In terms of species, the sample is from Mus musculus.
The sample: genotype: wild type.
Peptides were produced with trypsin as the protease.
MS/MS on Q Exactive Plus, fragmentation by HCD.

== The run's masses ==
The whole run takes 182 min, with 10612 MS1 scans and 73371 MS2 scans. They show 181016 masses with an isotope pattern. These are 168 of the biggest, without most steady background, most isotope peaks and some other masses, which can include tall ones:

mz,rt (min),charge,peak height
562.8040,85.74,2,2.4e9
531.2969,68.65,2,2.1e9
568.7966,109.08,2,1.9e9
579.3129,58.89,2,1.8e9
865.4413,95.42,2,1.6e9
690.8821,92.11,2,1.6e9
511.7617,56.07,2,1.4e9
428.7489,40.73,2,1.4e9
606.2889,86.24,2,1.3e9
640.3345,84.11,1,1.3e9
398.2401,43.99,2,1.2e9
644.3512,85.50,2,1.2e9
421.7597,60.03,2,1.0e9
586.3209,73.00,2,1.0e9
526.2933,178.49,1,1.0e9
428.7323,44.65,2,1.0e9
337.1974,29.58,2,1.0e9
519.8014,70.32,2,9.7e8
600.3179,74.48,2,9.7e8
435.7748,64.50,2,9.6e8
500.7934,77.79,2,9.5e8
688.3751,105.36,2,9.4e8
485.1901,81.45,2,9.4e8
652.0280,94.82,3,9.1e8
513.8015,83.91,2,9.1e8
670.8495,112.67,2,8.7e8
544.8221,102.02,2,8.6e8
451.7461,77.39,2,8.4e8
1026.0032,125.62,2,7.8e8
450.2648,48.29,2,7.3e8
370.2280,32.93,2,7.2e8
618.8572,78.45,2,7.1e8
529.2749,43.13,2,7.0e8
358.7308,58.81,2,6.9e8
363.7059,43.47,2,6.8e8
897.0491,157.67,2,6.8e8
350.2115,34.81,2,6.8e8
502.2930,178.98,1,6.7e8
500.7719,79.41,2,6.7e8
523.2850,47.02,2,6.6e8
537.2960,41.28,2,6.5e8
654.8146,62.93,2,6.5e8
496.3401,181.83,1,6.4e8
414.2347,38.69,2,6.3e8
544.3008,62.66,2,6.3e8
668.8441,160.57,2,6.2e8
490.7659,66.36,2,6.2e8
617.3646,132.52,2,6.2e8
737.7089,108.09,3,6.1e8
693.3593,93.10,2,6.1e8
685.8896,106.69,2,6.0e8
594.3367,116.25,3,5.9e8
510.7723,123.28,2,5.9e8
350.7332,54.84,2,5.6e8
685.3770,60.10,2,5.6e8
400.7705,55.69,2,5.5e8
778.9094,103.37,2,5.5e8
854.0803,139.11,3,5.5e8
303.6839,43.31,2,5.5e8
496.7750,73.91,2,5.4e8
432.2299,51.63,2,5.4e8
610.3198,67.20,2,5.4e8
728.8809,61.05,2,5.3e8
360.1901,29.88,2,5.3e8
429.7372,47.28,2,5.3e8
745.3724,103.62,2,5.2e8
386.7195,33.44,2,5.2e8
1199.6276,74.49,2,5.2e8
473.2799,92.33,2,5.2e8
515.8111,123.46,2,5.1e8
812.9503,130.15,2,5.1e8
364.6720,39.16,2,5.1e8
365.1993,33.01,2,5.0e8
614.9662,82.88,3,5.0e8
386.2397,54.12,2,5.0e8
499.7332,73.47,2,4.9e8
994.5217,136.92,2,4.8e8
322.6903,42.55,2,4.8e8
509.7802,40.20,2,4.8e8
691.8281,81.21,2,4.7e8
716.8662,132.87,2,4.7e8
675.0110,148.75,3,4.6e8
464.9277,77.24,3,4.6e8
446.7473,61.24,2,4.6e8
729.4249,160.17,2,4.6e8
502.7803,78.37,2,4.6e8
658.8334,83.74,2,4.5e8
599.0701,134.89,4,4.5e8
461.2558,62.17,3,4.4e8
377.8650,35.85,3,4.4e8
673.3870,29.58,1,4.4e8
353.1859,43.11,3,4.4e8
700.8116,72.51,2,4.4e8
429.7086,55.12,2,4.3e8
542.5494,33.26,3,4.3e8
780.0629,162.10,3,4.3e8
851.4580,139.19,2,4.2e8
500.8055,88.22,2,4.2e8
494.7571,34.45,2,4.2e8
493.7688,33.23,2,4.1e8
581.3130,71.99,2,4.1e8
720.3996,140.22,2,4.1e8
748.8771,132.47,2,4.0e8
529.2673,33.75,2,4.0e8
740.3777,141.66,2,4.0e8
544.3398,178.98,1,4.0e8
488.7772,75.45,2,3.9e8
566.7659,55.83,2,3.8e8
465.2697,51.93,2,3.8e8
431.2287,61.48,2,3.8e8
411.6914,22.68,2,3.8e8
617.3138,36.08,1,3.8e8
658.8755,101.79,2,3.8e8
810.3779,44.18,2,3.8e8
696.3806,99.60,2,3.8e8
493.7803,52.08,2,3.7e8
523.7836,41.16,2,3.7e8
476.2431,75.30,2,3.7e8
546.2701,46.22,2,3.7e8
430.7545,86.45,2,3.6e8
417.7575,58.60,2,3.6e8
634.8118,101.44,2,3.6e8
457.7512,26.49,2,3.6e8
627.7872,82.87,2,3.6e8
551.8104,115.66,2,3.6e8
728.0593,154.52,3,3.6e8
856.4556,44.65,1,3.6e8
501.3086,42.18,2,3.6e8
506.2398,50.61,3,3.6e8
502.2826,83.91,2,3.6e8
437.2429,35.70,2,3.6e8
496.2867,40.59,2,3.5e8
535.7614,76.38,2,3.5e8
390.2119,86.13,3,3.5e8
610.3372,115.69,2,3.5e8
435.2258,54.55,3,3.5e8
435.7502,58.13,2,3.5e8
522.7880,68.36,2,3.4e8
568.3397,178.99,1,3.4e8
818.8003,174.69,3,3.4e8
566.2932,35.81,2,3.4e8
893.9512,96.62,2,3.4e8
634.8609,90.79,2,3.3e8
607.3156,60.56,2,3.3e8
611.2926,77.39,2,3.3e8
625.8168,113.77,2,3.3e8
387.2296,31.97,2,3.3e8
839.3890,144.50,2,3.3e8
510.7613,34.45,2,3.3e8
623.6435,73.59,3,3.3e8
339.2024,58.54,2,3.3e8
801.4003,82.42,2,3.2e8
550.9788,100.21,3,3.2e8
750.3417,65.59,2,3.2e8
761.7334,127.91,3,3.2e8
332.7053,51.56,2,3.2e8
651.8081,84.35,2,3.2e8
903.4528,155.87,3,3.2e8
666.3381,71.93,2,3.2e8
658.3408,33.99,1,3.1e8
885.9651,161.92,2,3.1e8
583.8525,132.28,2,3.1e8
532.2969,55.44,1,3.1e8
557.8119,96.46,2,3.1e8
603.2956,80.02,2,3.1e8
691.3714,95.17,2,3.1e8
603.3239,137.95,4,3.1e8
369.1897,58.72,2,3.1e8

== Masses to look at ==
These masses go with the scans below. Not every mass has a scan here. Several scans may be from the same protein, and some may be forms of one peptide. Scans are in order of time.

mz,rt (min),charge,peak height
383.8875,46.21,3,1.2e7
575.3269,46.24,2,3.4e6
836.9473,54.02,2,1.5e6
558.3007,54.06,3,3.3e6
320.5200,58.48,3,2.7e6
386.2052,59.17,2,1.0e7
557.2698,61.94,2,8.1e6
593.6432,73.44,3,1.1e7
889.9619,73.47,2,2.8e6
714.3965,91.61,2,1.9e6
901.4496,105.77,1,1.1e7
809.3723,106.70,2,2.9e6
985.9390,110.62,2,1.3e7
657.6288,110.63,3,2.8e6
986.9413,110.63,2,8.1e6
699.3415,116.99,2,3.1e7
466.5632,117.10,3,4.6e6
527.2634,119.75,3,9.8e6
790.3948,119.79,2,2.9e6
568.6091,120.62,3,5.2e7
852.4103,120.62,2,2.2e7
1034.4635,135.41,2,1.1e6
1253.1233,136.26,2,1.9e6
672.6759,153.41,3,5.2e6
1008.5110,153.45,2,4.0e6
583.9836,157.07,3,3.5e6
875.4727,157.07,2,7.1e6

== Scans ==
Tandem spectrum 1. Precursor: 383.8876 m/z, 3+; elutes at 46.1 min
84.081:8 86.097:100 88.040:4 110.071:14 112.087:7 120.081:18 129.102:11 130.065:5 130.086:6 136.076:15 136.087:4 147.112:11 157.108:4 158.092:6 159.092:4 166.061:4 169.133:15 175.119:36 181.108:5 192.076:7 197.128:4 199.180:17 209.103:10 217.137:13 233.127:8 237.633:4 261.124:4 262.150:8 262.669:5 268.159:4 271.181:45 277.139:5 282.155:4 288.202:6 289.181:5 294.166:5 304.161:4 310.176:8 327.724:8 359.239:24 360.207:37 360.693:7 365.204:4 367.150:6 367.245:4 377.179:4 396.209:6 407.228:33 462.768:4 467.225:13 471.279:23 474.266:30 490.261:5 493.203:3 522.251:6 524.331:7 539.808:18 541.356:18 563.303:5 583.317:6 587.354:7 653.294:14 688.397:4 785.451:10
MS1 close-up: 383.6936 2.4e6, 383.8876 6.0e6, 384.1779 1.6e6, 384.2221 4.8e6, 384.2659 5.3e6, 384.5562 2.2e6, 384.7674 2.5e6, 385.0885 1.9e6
Explained peaks:
175.119 y1
288.202 y2
359.239 y3
474.266 y4
587.354 y5
688.397 y6
785.451 y7
471.279 y8 2+
539.808 y9 2+
360.207 y9 3+
209.103 b2
365.204 b3
563.303 b5
282.155 b5 2+
396.209 b7 2+
157.108 y1-H2O
158.092 y1-NH3
462.768 y8-NH3 2+
181.108 a2
294.166 int(HR)
86.097 immonium L/I
88.040 immonium D
110.071 immonium H
112.087 immonium R-NH3
Leading candidate: AHRPTLDALR, 0.99
Protein: Spectrin beta chain (Sptbn2, Q68FG2)

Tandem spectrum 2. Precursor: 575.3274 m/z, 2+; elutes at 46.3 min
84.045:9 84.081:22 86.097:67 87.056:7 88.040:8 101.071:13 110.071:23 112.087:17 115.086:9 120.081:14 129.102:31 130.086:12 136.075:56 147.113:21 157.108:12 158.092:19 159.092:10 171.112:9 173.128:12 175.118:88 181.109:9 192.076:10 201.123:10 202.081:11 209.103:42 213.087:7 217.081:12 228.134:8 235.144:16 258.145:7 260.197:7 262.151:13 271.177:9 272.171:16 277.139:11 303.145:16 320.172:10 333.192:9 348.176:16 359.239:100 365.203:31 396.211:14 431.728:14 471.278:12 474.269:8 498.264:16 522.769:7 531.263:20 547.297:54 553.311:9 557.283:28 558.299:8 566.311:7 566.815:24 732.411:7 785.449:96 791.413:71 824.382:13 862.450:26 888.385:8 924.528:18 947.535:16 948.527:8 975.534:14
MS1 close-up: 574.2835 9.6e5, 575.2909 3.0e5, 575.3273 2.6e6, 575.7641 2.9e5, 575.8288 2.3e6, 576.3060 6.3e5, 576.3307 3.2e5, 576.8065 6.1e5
The same neutral mass as scan 1, in a different charge state and at about the same time. Recurring here: scan 1's b2, b3, b7 2+, y1, y3, y4, y7 and y8 2+.
Explained peaks:
175.118 y1
359.239 y3
474.269 y4
785.449 y7
471.278 y8 2+
209.103 b2
365.203 b3
791.413 b7
396.211 b7 2+
862.450 b8
431.728 b8 2+
975.534 b9
157.108 y1-H2O
158.092 y1-NH3
271.177 y2-NH3
924.528 y8-NH3
348.176 b3-NH3
181.109 a2
947.535 a9
566.815 parent-NH3 2+
86.097 immonium L/I
88.040 immonium D
110.071 immonium H
112.087 immonium R-NH3
Leading candidate: AHRPTLDALR, 0.99
Protein: Spectrin beta chain (Sptbn2, Q68FG2)

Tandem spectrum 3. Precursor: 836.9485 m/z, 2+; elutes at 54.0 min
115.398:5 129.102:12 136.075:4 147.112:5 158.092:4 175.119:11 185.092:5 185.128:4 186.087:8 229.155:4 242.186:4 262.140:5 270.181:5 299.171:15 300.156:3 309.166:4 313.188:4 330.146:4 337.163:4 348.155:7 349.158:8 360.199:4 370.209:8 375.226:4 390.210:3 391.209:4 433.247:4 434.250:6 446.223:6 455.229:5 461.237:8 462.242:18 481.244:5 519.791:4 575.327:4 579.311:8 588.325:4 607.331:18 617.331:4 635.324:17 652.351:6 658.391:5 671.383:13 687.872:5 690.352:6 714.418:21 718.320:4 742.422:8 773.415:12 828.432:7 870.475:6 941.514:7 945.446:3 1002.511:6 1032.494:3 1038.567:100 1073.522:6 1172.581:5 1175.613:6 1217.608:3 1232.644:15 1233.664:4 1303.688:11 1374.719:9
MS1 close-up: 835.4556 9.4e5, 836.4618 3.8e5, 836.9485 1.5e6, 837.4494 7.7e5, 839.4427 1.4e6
Explained peaks:
175.119 y1
390.210 y3
671.383 y6
742.422 y7
870.475 y8
941.514 y9
1038.567 y10
519.791 y10 2+
1175.613 y11
588.325 y11 2+
1232.644 y12
1303.688 y13
652.351 y13 2+
1374.719 y14
687.872 y14 2+
186.087 b2
299.171 b3
370.209 b4
635.324 b7
1002.511 b11
579.311 y11-H2O 2+
481.244 b6-NH3
690.352 b15-H2O 2+
158.092 a2
607.331 a7
828.432 parent-NH3 2+
185.128 int(AL)
313.188 int(LAAG)
337.163 int(AAGH)
Leading candidate: NALAAGHPAQAPAINTR, 0.99
Protein: Spectrin beta chain (Sptbn2, Q68FG2)

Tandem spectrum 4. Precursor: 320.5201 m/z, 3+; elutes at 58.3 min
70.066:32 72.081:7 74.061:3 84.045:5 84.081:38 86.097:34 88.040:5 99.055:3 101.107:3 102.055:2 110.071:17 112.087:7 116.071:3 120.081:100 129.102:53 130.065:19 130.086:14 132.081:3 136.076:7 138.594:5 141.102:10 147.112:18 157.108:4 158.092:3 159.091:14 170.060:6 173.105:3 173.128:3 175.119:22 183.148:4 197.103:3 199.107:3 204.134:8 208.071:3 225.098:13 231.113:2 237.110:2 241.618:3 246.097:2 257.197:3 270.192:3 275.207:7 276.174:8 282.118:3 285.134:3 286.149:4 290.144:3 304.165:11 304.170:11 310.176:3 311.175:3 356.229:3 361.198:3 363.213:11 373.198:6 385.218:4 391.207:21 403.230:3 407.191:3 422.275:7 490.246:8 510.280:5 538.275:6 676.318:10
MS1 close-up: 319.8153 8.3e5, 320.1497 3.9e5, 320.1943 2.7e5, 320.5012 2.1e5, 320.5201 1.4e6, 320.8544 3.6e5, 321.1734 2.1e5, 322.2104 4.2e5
Explained peaks:
147.112 y1
74.061 y1 2+
275.207 y2
422.275 y3
391.207 b3
538.275 b4
129.102 y1-H2O
130.086 y1-NH3
257.197 y2-H2O
373.198 b3-H2O
363.213 a3
510.280 a4
84.081 immonium K-NH3
101.107 immonium K
112.087 immonium R-NH3
120.081 immonium F
Leading candidate: RFSFFKK, 0.98
Protein: Spectrin beta chain (Sptbn2, Q68FG2)

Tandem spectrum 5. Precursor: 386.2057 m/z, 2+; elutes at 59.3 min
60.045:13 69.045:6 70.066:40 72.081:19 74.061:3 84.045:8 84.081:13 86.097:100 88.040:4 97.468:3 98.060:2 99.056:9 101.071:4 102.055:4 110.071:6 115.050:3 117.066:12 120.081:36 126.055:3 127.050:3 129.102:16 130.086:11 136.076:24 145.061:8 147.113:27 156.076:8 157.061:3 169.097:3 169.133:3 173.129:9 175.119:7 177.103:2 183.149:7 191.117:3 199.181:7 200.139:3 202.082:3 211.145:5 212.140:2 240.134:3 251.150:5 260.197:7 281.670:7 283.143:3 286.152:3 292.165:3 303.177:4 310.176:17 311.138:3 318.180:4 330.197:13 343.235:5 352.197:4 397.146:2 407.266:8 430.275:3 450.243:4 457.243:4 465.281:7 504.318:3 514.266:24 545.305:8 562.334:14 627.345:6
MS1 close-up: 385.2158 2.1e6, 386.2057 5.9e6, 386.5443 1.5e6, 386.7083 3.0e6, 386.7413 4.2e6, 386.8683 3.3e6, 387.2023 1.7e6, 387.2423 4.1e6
Explained peaks:
147.113 y1
310.176 y2
457.243 y3
514.266 y4
627.345 y5
145.061 b2
129.102 y1-H2O
130.086 y1-NH3
292.165 y2-H2O
127.050 b2-H2O
240.134 b3-H2O
117.066 a2
283.143 int(FY-CO)
311.138 int(FY)
318.180 int(LGF)
60.045 immonium S
84.081 immonium K-NH3
86.097 immonium L/I
120.081 immonium F
136.076 immonium Y
Leading candidate: GSLGFYK, 0.99
Protein: Spectrin beta chain (Sptbn2, Q68FG2)

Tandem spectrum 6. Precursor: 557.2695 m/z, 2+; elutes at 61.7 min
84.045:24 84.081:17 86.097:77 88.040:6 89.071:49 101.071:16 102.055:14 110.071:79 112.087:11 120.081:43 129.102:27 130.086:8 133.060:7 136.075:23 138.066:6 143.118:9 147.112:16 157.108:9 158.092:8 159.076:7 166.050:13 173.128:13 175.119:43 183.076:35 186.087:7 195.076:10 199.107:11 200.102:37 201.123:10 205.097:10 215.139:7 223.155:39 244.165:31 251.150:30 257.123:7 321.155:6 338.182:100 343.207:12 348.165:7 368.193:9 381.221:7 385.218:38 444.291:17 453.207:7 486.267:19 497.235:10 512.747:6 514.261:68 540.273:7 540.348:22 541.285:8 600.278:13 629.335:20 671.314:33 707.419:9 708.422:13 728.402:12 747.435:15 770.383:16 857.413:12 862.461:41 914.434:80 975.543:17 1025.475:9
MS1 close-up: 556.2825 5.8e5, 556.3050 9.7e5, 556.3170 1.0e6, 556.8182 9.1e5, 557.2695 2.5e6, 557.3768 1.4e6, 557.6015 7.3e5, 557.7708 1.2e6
Explained peaks:
175.119 y1
338.182 y2
453.207 y3
600.278 y4
671.314 y5
770.383 y6
857.413 y7
914.434 y8
200.102 b2
257.123 b3
514.261 b6
157.108 y1-H2O
158.092 y1-NH3
321.155 y2-NH3
1025.475 y9-NH3
512.747 y9-H2O 2+
183.076 b2-NH3
497.235 b6-NH3
486.267 a6
186.087 int(QG)
84.045 immonium Q-NH3
88.040 immonium D
101.071 immonium Q
112.087 immonium R-NH3
120.081 immonium F
136.075 immonium Y
Leading candidate: AQGSVAFDYR, 0.99
Protein: Spectrin beta chain (Sptbn2, Q68FG2)

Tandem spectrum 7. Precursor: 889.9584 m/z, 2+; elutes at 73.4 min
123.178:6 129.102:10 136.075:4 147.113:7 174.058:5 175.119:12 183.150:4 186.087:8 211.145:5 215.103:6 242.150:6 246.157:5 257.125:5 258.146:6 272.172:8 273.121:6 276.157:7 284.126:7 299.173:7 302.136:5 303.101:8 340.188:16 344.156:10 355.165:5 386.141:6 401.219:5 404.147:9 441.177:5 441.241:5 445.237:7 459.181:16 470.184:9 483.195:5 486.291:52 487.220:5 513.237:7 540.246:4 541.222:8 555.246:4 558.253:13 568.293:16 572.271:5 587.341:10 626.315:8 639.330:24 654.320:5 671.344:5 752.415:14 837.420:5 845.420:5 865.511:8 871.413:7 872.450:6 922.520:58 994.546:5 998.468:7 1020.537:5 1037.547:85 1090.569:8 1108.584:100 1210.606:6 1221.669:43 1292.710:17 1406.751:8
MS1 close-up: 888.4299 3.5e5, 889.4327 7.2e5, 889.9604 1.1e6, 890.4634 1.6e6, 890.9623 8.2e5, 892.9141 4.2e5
Explained peaks:
175.119 y1
246.157 y2
568.293 y6
639.330 y7
752.415 y8
865.511 y9
922.520 y10
1037.547 y11
1108.584 y12
1221.669 y13
1292.710 y14
1406.751 y15
215.103 b2
302.136 b3
487.220 b5
558.253 b6
671.344 b7
1020.537 y11-NH3
284.126 b3-H2O
355.165 b4-H2O
470.184 b5-NH3
540.246 b6-H2O
541.222 b6-NH3
654.320 b7-NH3
186.087 int(AN)
242.150 int(IAG)
257.125 int(ANA)
273.121 int(SAN)
299.173 int(NAL)
344.156 int(SANA)
Leading candidate: VDSANALAN[Deamidated]GLIAGGHAAR, 0.99
Protein: Spectrin beta chain (Sptbn2, Q68FG2)

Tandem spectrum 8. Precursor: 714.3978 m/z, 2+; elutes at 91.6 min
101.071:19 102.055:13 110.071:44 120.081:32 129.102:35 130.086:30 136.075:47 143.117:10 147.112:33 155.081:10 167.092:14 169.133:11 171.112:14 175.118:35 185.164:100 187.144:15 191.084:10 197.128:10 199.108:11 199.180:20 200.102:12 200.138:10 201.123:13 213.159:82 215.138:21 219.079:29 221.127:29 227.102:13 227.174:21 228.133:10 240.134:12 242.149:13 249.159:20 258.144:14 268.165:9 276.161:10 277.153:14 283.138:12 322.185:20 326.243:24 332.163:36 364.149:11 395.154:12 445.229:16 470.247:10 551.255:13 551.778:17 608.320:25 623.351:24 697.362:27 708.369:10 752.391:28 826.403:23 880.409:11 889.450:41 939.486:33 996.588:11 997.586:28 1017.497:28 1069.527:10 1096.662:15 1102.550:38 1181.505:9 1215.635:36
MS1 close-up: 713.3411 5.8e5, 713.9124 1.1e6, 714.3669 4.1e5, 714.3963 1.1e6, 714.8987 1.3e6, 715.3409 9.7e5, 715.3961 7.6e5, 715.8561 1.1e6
Explained peaks:
147.112 y1
697.362 y5
826.403 y6
939.486 y7
470.247 y7 2+
1102.550 y8
551.778 y8 2+
1215.635 y9
608.320 y9 2+
213.159 b2
326.243 b3
129.102 y1-H2O
130.086 y1-NH3
258.144 y2-H2O
185.164 a2
200.138 int(NL-CO)
228.133 int(NL)
249.159 int(LY-CO)
277.153 int(LY)
551.255 int(LEH[Carbamidomethyl]N)
102.055 immonium E
110.071 immonium H
136.075 immonium Y
Leading candidate: LVLYLEH[Carbamidomethyl]NLEK, 0.70 or anything else, 0.30
Protein: Prosaposin (Psap, Q61207), if the peptide is right

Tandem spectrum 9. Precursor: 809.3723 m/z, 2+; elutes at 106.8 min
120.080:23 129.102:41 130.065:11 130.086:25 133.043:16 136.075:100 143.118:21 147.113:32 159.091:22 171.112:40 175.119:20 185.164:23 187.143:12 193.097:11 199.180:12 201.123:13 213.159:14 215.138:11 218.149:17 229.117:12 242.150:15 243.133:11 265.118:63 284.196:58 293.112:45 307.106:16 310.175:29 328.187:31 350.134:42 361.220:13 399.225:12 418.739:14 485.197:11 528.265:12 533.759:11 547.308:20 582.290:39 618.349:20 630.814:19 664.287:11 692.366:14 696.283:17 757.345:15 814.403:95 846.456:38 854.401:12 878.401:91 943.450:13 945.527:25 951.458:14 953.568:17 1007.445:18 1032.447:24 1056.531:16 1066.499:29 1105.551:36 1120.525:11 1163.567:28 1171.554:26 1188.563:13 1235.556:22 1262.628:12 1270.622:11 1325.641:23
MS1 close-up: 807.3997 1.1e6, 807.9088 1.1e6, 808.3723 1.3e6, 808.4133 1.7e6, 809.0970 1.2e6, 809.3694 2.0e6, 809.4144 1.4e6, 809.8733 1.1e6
Explained peaks:
147.113 y1
218.149 y2
547.308 y5
618.349 y6
846.456 y8
945.527 y9
1105.551 y10
1325.641 y12
293.112 b2
350.134 b3
129.102 y1-H2O
130.086 y1-NH3
201.123 y2-NH3
265.118 a2
328.187 int(VDL)
399.225 int(VDLA)
133.043 immonium C(cam)
136.075 immonium Y
Leading candidate: YEGYC[Carbamidomethyl]VDLASEIAK, 0.90
Protein: Glutamate receptor 4 (Gria4, Q9Z2W8)
Likely interfering peptide: AVLVDLEPGTM[Oxidation]DSVR (2+), giving b2 171.112, y1 175.119, b3 284.196, y3 361.220, y8 878.401, y9 1007.445, y10 1120.525, y11 1235.556

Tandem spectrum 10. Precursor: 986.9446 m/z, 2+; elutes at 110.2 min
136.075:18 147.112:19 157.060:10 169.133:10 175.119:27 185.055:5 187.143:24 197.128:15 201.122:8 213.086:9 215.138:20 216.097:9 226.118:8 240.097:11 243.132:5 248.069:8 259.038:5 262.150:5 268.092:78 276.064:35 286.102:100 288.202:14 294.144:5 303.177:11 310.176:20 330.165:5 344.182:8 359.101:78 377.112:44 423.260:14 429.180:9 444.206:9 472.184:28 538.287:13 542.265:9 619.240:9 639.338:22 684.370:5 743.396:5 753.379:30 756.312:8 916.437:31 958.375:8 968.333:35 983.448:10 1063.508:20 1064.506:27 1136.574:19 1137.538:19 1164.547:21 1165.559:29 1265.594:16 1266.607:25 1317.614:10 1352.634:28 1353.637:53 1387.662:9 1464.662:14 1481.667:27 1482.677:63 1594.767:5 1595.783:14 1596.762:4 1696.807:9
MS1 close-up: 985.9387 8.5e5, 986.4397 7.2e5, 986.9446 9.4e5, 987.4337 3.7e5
Explained peaks:
147.112 y1
310.176 y2
423.260 y3
538.287 y4
639.338 y5
753.379 y6
916.437 y7
1063.508 y8
1164.547 y9
1265.594 y10
1352.634 y11
1481.667 y12
1594.767 y13
276.064 b2
377.112 b3
619.240 b5
1464.662 y12-NH3
259.038 b2-NH3
359.101 b3-H2O
472.184 b4-H2O
248.069 a2
330.165 int(IES)
344.182 int(TIE)
444.206 int(NTDL)
136.075 immonium Y
1064.506 y8 M+1
1165.559 y9 M+1
1266.607 y10 M+1
1353.637 y11 M+1
1482.677 y12 M+1
1595.783 y13 M+1
Leading candidate: N[Deamidated]C[Carbamidomethyl]TIESTTFYNTDLYK at M+2, 0.90
Protein: Synaptic vesicle glycoprotein 2B (Sv2b, Q8BG39)

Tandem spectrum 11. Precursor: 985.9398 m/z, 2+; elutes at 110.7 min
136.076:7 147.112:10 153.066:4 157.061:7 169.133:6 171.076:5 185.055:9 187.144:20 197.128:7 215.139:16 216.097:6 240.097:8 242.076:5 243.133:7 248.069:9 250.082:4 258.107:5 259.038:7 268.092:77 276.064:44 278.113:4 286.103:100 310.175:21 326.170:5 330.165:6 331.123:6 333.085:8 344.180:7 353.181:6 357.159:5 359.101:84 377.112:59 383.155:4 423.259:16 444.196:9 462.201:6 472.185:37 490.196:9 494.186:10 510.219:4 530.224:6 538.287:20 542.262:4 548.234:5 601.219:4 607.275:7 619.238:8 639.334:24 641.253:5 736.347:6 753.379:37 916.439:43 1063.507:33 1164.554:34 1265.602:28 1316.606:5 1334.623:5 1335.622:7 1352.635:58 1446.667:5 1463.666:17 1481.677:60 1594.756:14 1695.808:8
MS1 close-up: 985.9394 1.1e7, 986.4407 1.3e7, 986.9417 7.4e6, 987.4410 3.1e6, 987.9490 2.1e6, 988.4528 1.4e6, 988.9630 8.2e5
Explained peaks:
147.112 y1
310.175 y2
423.259 y3
538.287 y4
639.334 y5
753.379 y6
916.439 y7
1063.507 y8
1164.554 y9
1265.602 y10
1352.635 y11
1481.677 y12
1594.756 y13
1695.808 y14
276.064 b2
377.112 b3
490.196 b4
619.238 b5
736.347 y6-NH3
1334.623 y11-H2O
1463.666 y12-H2O
259.038 b2-NH3
359.101 b3-H2O
472.185 b4-H2O
248.069 a2
462.201 a4
187.144 int(TI-CO)
197.128 int(TI-H2O)
215.139 int(TI)
216.097 int(NT)
243.133 int(IE)
278.113 int(YN)
326.170 int(TIE-H2O)
330.165 int(IES)
331.123 int(NTD)
344.180 int(TIE)
494.186 int(YNTD)
136.076 immonium Y
1335.622 y11-H2O M+1
Leading candidate: N[Deamidated]C[Carbamidomethyl]TIESTTFYNTDLYK, 0.99
Protein: Synaptic vesicle glycoprotein 2B (Sv2b, Q8BG39)

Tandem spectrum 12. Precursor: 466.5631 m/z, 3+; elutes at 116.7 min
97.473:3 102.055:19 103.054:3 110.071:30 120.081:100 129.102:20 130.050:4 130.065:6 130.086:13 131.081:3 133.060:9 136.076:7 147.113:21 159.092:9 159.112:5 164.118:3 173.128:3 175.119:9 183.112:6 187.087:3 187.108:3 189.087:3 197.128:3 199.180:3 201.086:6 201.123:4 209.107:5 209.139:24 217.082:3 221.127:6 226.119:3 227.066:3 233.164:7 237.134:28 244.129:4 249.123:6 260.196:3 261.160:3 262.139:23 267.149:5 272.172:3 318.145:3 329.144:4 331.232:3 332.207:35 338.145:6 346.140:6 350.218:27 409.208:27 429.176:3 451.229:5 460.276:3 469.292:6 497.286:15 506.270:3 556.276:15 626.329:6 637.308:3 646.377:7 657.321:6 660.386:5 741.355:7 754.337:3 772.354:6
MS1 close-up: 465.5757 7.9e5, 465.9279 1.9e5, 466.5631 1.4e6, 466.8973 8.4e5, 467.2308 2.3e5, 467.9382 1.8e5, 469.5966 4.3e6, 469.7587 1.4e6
Explained peaks:
147.113 y1
262.139 y2
409.208 y3
556.276 y4
657.321 y5
772.354 y6
237.134 b2
350.218 b3
497.286 b4
626.329 b5
741.355 b6
129.102 y1-H2O
130.086 y1-NH3
244.129 y2-H2O
754.337 y6-H2O
332.207 b3-H2O
209.139 a2
469.292 a4
189.087 int(DT-CO)
217.082 int(DT)
221.127 int(TF-CO)
233.164 int(LF-CO)
249.123 int(TF)
261.160 int(LF)
102.055 immonium E
110.071 immonium H
120.081 immonium F
Leading candidate: HVLFEDTFFDK, 0.99
Protein: Synaptic vesicle glycoprotein 2B (Sv2b, Q8BG39)

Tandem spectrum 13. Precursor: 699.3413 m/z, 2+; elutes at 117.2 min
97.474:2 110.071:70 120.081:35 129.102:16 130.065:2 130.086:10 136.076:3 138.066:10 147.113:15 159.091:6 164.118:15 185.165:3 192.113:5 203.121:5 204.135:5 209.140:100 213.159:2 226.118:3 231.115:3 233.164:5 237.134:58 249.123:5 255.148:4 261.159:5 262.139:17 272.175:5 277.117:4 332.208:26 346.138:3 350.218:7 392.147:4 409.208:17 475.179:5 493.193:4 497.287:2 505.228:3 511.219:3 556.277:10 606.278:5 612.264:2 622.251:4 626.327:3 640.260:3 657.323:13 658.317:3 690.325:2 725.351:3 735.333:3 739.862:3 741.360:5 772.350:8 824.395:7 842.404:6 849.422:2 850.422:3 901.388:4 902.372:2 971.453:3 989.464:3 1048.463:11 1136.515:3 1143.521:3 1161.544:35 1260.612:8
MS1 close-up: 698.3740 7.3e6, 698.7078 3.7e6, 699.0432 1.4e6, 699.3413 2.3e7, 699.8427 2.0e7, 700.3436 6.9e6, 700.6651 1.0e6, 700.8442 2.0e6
Same neutral mass as scan 12, in a different charge state and at about the same time. Shared peaks include that scan's b5, b6, y1, y2, y3, y4, y5 and y6.
Explained peaks:
147.113 y1
262.139 y2
409.208 y3
556.277 y4
657.323 y5
772.350 y6
901.388 y7
1048.463 y8
1161.544 y9
1260.612 y10
237.134 b2
350.218 b3
497.287 b4
626.327 b5
741.360 b6
842.404 b7
989.464 b8
129.102 y1-H2O
130.086 y1-NH3
332.208 b3-H2O
824.395 b7-H2O
971.453 b8-H2O
209.140 a2
185.165 int(VL-CO)
213.159 int(VL)
233.164 int(LF-CO)
249.123 int(TF)
261.159 int(LF)
277.117 int(FE)
392.147 int(FED)
493.193 int(FEDT)
505.228 int(LFED)
511.219 int(DTFF)
110.071 immonium H
120.081 immonium F
Leading candidate: HVLFEDTFFDK, 0.99
Protein: Synaptic vesicle glycoprotein 2B (Sv2b, Q8BG39)

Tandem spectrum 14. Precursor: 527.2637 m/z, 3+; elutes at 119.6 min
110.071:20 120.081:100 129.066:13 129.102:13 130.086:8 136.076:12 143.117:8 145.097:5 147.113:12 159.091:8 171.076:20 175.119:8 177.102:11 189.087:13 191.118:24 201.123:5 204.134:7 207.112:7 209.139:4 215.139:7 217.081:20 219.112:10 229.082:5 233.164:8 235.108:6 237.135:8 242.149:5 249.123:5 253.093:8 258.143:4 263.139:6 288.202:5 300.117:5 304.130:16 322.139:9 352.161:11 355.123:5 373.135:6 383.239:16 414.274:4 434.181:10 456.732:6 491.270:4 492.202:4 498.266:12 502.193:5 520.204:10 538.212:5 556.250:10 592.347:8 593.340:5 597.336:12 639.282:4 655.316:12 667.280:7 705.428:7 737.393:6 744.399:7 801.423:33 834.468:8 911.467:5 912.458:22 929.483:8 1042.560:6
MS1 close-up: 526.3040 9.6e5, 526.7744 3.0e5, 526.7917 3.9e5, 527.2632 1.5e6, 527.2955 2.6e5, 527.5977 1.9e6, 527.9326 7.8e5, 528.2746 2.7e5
Explained peaks:
147.113 y1
383.239 y3
498.266 y4
597.336 y5
744.399 y6
801.423 y7
929.483 y8
1042.560 y9
217.081 b2
538.212 b5
129.102 y1-H2O
130.086 y1-NH3
911.467 y8-H2O
912.458 y8-NH3
456.732 y8-NH3 2+
373.135 b4-H2O
520.204 b5-H2O
189.087 a2
207.112 int(SF-CO)
209.139 int(HV-CO)
235.108 int(SF)
237.135 int(HV)
242.149 int(IQ)
253.093 int(DH)
304.130 int(SSF-H2O)
322.139 int(SSF)
352.161 int(VDH)
110.071 immonium H
120.081 immonium F
Leading candidate: TN[Deamidated]SSFIQGFVDHVK, 0.90
Protein: Prosaposin (Psap, Q61207)

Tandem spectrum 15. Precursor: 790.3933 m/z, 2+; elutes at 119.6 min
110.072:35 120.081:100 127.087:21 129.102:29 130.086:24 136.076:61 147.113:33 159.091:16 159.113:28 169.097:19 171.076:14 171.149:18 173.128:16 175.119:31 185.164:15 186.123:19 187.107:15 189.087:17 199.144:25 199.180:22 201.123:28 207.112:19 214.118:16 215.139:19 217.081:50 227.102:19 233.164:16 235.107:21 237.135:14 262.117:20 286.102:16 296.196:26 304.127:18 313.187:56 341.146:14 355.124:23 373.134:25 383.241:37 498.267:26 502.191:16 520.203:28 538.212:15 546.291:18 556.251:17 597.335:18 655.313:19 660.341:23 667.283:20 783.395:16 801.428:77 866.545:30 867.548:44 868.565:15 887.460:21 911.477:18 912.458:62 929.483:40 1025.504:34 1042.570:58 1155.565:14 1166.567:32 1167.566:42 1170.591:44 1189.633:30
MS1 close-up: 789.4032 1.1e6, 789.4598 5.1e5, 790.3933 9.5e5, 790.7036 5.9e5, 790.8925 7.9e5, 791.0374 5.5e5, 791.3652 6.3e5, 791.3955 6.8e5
Same neutral mass as scan 14, in a different charge state and at about the same time. Shared peaks include that scan's b5, y1, y3, y4, y5, y7, y8 and y9.
Explained peaks:
147.113 y1
383.241 y3
498.267 y4
597.335 y5
801.428 y7
929.483 y8
1042.570 y9
1189.633 y10
217.081 b2
538.212 b5
129.102 y1-H2O
130.086 y1-NH3
911.477 y8-H2O
912.458 y8-NH3
286.102 b3-H2O
373.134 b4-H2O
520.203 b5-H2O
189.087 a2
110.072 immonium H
120.081 immonium F
Leading candidate: TN[Deamidated]SSFIQGFVDHVK, 0.90
Protein: Prosaposin (Psap, Q61207)

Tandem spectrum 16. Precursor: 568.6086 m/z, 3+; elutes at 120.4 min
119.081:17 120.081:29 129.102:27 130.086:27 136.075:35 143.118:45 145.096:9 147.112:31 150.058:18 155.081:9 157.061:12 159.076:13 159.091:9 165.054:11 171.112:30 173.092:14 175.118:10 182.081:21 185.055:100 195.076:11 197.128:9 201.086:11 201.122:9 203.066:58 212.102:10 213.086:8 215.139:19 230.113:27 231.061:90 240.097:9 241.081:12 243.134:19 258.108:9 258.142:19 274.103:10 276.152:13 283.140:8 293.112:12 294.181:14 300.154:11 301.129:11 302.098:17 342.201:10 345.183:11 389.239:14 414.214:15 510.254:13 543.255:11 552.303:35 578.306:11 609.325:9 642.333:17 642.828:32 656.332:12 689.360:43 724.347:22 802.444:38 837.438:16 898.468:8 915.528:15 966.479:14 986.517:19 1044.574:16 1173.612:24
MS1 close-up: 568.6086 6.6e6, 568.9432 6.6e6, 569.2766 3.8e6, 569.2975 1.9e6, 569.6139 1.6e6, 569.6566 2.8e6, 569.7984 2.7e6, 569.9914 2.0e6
Explained peaks:
147.112 y1
276.152 y2
389.239 y3
552.303 y4
689.360 y5
345.183 y5 2+
802.444 y6
915.528 y7
1044.574 y8
1173.612 y9
231.061 b2
302.098 b3
129.102 y1-H2O
130.086 y1-NH3
258.142 y2-H2O
578.306 y9-H2O 2+
642.333 y10-H2O 2+
642.828 y10-NH3 2+
203.066 a2
274.103 a3
145.096 int(AT-CO)
155.081 int(AT-H2O)
173.092 int(AT)
212.102 int(TQ-H2O)
215.139 int(EI-CO)
230.113 int(TQ)
240.097 int(QE-H2O)
243.134 int(EI)
258.108 int(QE)
301.129 int(HY)
414.214 int(LHY)
543.255 int(HYLE)
136.075 immonium Y
Leading candidate: DN[Deamidated]ATQEEILHYLEK, 0.98
Protein: Prosaposin (Psap, Q61207)

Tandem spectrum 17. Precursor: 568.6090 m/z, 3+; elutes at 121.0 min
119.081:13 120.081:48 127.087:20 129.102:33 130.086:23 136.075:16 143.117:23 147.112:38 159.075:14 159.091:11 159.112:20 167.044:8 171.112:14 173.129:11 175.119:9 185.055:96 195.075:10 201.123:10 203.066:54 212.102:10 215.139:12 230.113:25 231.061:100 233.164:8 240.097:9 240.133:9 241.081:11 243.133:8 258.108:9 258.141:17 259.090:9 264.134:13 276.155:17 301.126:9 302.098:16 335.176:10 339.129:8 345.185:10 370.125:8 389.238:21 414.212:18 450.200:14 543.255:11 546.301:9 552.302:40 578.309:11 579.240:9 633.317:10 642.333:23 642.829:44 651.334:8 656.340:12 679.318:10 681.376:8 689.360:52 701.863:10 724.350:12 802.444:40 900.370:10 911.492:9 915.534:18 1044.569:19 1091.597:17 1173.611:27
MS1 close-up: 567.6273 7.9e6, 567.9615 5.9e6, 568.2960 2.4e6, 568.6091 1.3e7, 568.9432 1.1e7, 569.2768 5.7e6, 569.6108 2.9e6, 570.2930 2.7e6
Same precursor as scan 16. Recurring here: scan 16's y3, y4, y5, y5 2+, y6, y7, y8 and y9.
Explained peaks:
147.112 y1
276.155 y2
389.238 y3
552.302 y4
689.360 y5
345.185 y5 2+
802.444 y6
915.534 y7
1044.569 y8
1173.611 y9
651.334 y10 2+
701.863 y11 2+
231.061 b2
302.098 b3
129.102 y1-H2O
130.086 y1-NH3
578.309 y9-H2O 2+
642.333 y10-H2O 2+
642.829 y10-NH3 2+
203.066 a2
212.102 int(TQ-H2O)
215.139 int(EI-CO)
230.113 int(TQ)
240.097 int(QE-H2O)
241.081 int(EE-H2O)
243.133 int(EI)
258.108 int(QE)
259.090 int(EE)
414.212 int(LHY)
543.255 int(HYLE)
136.075 immonium Y
Leading candidate: DN[Deamidated]ATQEEILHYLEK, 0.98
Protein: Prosaposin (Psap, Q61207)

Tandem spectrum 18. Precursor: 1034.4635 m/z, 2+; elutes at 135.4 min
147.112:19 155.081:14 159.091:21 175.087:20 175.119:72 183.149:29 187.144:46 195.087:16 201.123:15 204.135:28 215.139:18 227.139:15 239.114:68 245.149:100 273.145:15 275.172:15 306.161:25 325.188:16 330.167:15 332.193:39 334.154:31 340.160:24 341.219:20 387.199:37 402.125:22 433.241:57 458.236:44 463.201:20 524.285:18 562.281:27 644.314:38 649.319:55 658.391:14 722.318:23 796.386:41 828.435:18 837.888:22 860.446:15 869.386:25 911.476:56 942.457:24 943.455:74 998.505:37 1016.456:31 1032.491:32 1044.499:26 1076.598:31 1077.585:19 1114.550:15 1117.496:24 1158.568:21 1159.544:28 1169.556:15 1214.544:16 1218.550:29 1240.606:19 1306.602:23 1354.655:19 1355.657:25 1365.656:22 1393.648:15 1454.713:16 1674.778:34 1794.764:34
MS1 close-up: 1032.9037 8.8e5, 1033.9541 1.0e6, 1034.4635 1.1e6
Explained peaks:
147.112 y1
204.135 y2
275.172 y3
332.193 y4
433.241 y5
562.281 y6
649.319 y7
796.386 y8
943.455 y9
1044.499 y10
215.139 b2
187.144 a2
Leading candidate: TIGGGDDFFNTFFSETGAGK, 0.75 or anything else, 0.25

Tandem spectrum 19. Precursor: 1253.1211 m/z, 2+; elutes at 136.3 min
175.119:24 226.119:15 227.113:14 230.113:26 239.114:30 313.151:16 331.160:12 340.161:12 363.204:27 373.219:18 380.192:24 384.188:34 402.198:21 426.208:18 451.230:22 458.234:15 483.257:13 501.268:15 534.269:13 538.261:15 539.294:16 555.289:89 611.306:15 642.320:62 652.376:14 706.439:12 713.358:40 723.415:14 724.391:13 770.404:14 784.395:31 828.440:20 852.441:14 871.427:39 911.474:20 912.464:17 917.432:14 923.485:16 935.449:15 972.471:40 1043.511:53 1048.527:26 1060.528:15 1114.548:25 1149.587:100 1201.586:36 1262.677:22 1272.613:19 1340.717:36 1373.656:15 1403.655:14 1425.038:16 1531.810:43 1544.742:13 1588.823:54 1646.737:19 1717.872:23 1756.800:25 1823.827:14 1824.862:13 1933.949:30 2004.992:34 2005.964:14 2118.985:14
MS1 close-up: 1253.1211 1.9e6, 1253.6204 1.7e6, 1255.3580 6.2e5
Explained peaks:
227.113 y2
426.208 y4
539.294 y5
652.376 y6
723.415 y7
923.485 y9
1149.587 y11
1262.677 y12
1531.810 y15
1588.823 y16
1717.872 y17
1933.949 y19
2004.992 y20
230.113 b2
331.160 b3
402.198 b4
501.268 b5
313.151 b3-H2O
384.188 b4-H2O
483.257 b5-H2O
226.119 int(GPA)
611.306 int(PEAEAL)
Leading candidate: TQTAVASEEGPATLPEAEALLAQHA, 0.99
Protein: Spectrin beta chain (Sptbn2, Q68FG2)

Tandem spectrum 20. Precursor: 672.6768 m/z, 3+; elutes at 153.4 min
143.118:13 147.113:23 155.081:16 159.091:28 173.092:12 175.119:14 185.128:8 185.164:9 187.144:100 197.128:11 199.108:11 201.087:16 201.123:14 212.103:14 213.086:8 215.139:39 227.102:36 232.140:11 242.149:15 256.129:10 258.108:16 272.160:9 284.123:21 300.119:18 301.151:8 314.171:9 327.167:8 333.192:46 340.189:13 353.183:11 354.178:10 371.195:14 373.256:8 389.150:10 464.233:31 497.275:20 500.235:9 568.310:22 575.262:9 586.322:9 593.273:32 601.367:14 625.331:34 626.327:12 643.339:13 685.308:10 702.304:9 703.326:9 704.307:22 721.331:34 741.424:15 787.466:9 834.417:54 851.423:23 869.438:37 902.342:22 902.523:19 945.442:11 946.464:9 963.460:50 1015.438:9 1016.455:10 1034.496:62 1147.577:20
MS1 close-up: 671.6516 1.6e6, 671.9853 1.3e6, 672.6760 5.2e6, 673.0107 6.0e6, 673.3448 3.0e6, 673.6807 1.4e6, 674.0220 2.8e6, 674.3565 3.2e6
Explained peaks:
147.113 y1
333.192 y2
464.233 y3
593.273 y4
721.331 y5
834.417 y6
963.460 y7
1034.496 y8
1147.577 y9
215.139 b2
272.160 b3
586.322 b7
643.339 b8
869.438 b10
575.262 y4-H2O
703.326 y5-H2O
704.307 y5-NH3
945.442 y7-H2O
197.128 b2-H2O
497.275 b6-H2O
568.310 b7-H2O
625.331 b8-H2O
851.423 b10-H2O
187.144 a2
155.081 int(GP)
173.092 int(TA)
185.128 int(LA)
199.108 int(PE-CO)
201.087 int(AE)
227.102 int(PE)
242.149 int(LQ)
258.108 int(QE)
284.123 int(GPE)
301.151 int(GTAA)
314.171 int(ELA)
340.189 int(PEL)
353.183 int(ELQ-H2O)
371.195 int(ELQ)
389.150 int(QEM)
500.235 int(ELQE)
159.091 immonium W
Leading candidate: TLGTAAAGPELAELQEMWK, 0.99
Protein: Spectrin beta chain (Sptbn2, Q68FG2)

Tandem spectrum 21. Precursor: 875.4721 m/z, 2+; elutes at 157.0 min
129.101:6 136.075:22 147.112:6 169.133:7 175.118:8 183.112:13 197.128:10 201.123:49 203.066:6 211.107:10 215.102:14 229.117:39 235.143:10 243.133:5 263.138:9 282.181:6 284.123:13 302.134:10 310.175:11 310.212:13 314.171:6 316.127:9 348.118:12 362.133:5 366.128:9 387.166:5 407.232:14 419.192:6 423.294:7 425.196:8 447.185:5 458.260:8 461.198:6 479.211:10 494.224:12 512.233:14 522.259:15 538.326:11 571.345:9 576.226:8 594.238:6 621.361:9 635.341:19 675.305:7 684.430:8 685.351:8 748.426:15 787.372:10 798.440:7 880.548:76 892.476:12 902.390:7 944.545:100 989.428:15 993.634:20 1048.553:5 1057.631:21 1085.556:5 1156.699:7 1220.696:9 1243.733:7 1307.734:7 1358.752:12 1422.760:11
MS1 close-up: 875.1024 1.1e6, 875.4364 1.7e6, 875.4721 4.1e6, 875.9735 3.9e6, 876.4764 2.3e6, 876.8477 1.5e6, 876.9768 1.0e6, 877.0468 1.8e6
Explained peaks:
147.112 y1
407.232 y3
522.259 y4
635.341 y5
748.426 y6
944.545 y8
1057.631 y9
1220.696 y10
1307.734 y11
1422.760 y12
229.117 b2
129.101 y1-H2O
458.260 y4-CH4SO
571.345 y5-CH4SO
684.430 y6-CH4SO
880.548 y8-CH4SO
993.634 y9-CH4SO
1156.699 y10-CH4SO
1243.733 y11-CH4SO
1358.752 y12-CH4SO
211.107 b2-H2O
310.175 b3-H2O
425.196 b4-H2O
512.233 b5-H2O
675.305 b6-H2O
201.123 a2
169.133 int(PV-CO)
197.128 int(PV)
203.066 int(DS)
215.102 int(VD)
284.123 int(VDS-H2O)
302.134 int(VDS)
310.212 int(LPV)
314.171 int(VVD)
348.118 int(DSY-H2O)
366.128 int(DSY)
423.294 int(LPVI)
479.211 int(DSYL)
538.326 int(PVILD)
136.075 immonium Y
Leading candidate: EVVDSYLPVILDM[Oxidation]IK, 0.99
Protein: Prosaposin (Psap, Q61207)

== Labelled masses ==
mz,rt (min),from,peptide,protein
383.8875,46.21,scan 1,AHRPTLDALR,Sptbn2
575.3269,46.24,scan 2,AHRPTLDALR,Sptbn2
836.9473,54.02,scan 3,NALAAGHPAQAPAINTR,Sptbn2
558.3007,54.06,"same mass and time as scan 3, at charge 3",NALAAGHPAQAPAINTR,Sptbn2
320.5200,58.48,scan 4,RFSFFKK,Sptbn2
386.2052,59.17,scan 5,GSLGFYK,Sptbn2
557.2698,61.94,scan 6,AQGSVAFDYR,Sptbn2
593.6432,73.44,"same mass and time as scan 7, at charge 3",VDSANALAN[Deamidated]GLIAGGHAAR,Sptbn2
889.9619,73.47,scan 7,VDSANALAN[Deamidated]GLIAGGHAAR,Sptbn2
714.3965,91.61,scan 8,LVLYLEH[Carbamidomethyl]NLEK (uncertain),"Psap, if the peptide is right"
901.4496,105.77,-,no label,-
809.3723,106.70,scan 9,YEGYC[Carbamidomethyl]VDLASEIAK,Gria4
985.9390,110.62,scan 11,N[Deamidated]C[Carbamidomethyl]TIESTTFYNTDLYK,Sv2b
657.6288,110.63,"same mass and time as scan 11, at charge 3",N[Deamidated]C[Carbamidomethyl]TIESTTFYNTDLYK,Sv2b
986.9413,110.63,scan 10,N[Deamidated]C[Carbamidomethyl]TIESTTFYNTDLYK at M+2,Sv2b
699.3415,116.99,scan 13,HVLFEDTFFDK,Sv2b
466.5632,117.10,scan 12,HVLFEDTFFDK,Sv2b
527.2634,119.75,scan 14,TN[Deamidated]SSFIQGFVDHVK,Psap
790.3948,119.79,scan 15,TN[Deamidated]SSFIQGFVDHVK,Psap
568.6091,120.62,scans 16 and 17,DN[Deamidated]ATQEEILHYLEK,Psap
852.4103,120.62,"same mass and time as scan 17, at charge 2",DN[Deamidated]ATQEEILHYLEK,Psap
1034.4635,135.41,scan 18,TIGGGDDFFNTFFSETGAGK (uncertain),-
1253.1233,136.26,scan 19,TQTAVASEEGPATLPEAEALLAQHA,Sptbn2
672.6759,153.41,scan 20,TLGTAAAGPELAELQEMWK,Sptbn2
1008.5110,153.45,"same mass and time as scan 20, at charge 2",TLGTAAAGPELAELQEMWK,Sptbn2
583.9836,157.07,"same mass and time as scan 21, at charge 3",EVVDSYLPVILDM[Oxidation]IK,Psap
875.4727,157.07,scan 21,EVVDSYLPVILDM[Oxidation]IK,Psap

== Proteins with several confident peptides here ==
- Scans 1, 2, 3, 4, 5, 6, 7, 19 and 20: 8 peptides of Spectrin beta chain (Sptbn2, Q68FG2). These scans cover residues 798-807, 1023-1039, 1084-1108, 1553-1571, 1751-1769, 2253-2259, 2281-2290 and 2380-2386 of its 2388 residues.
- Scans 10, 11, 12 and 13: 2 peptides of Synaptic vesicle glycoprotein 2B (Sv2b, Q8BG39). These scans cover residues 466-476 and 491-506 of its 683 residues.
- Scans 14, 15, 16, 17 and 21: 3 peptides of Prosaposin (Psap, Q61207). These scans cover residues 79-92, 108-122 and 213-226 of its 557 residues. Scan 8 may belong here too.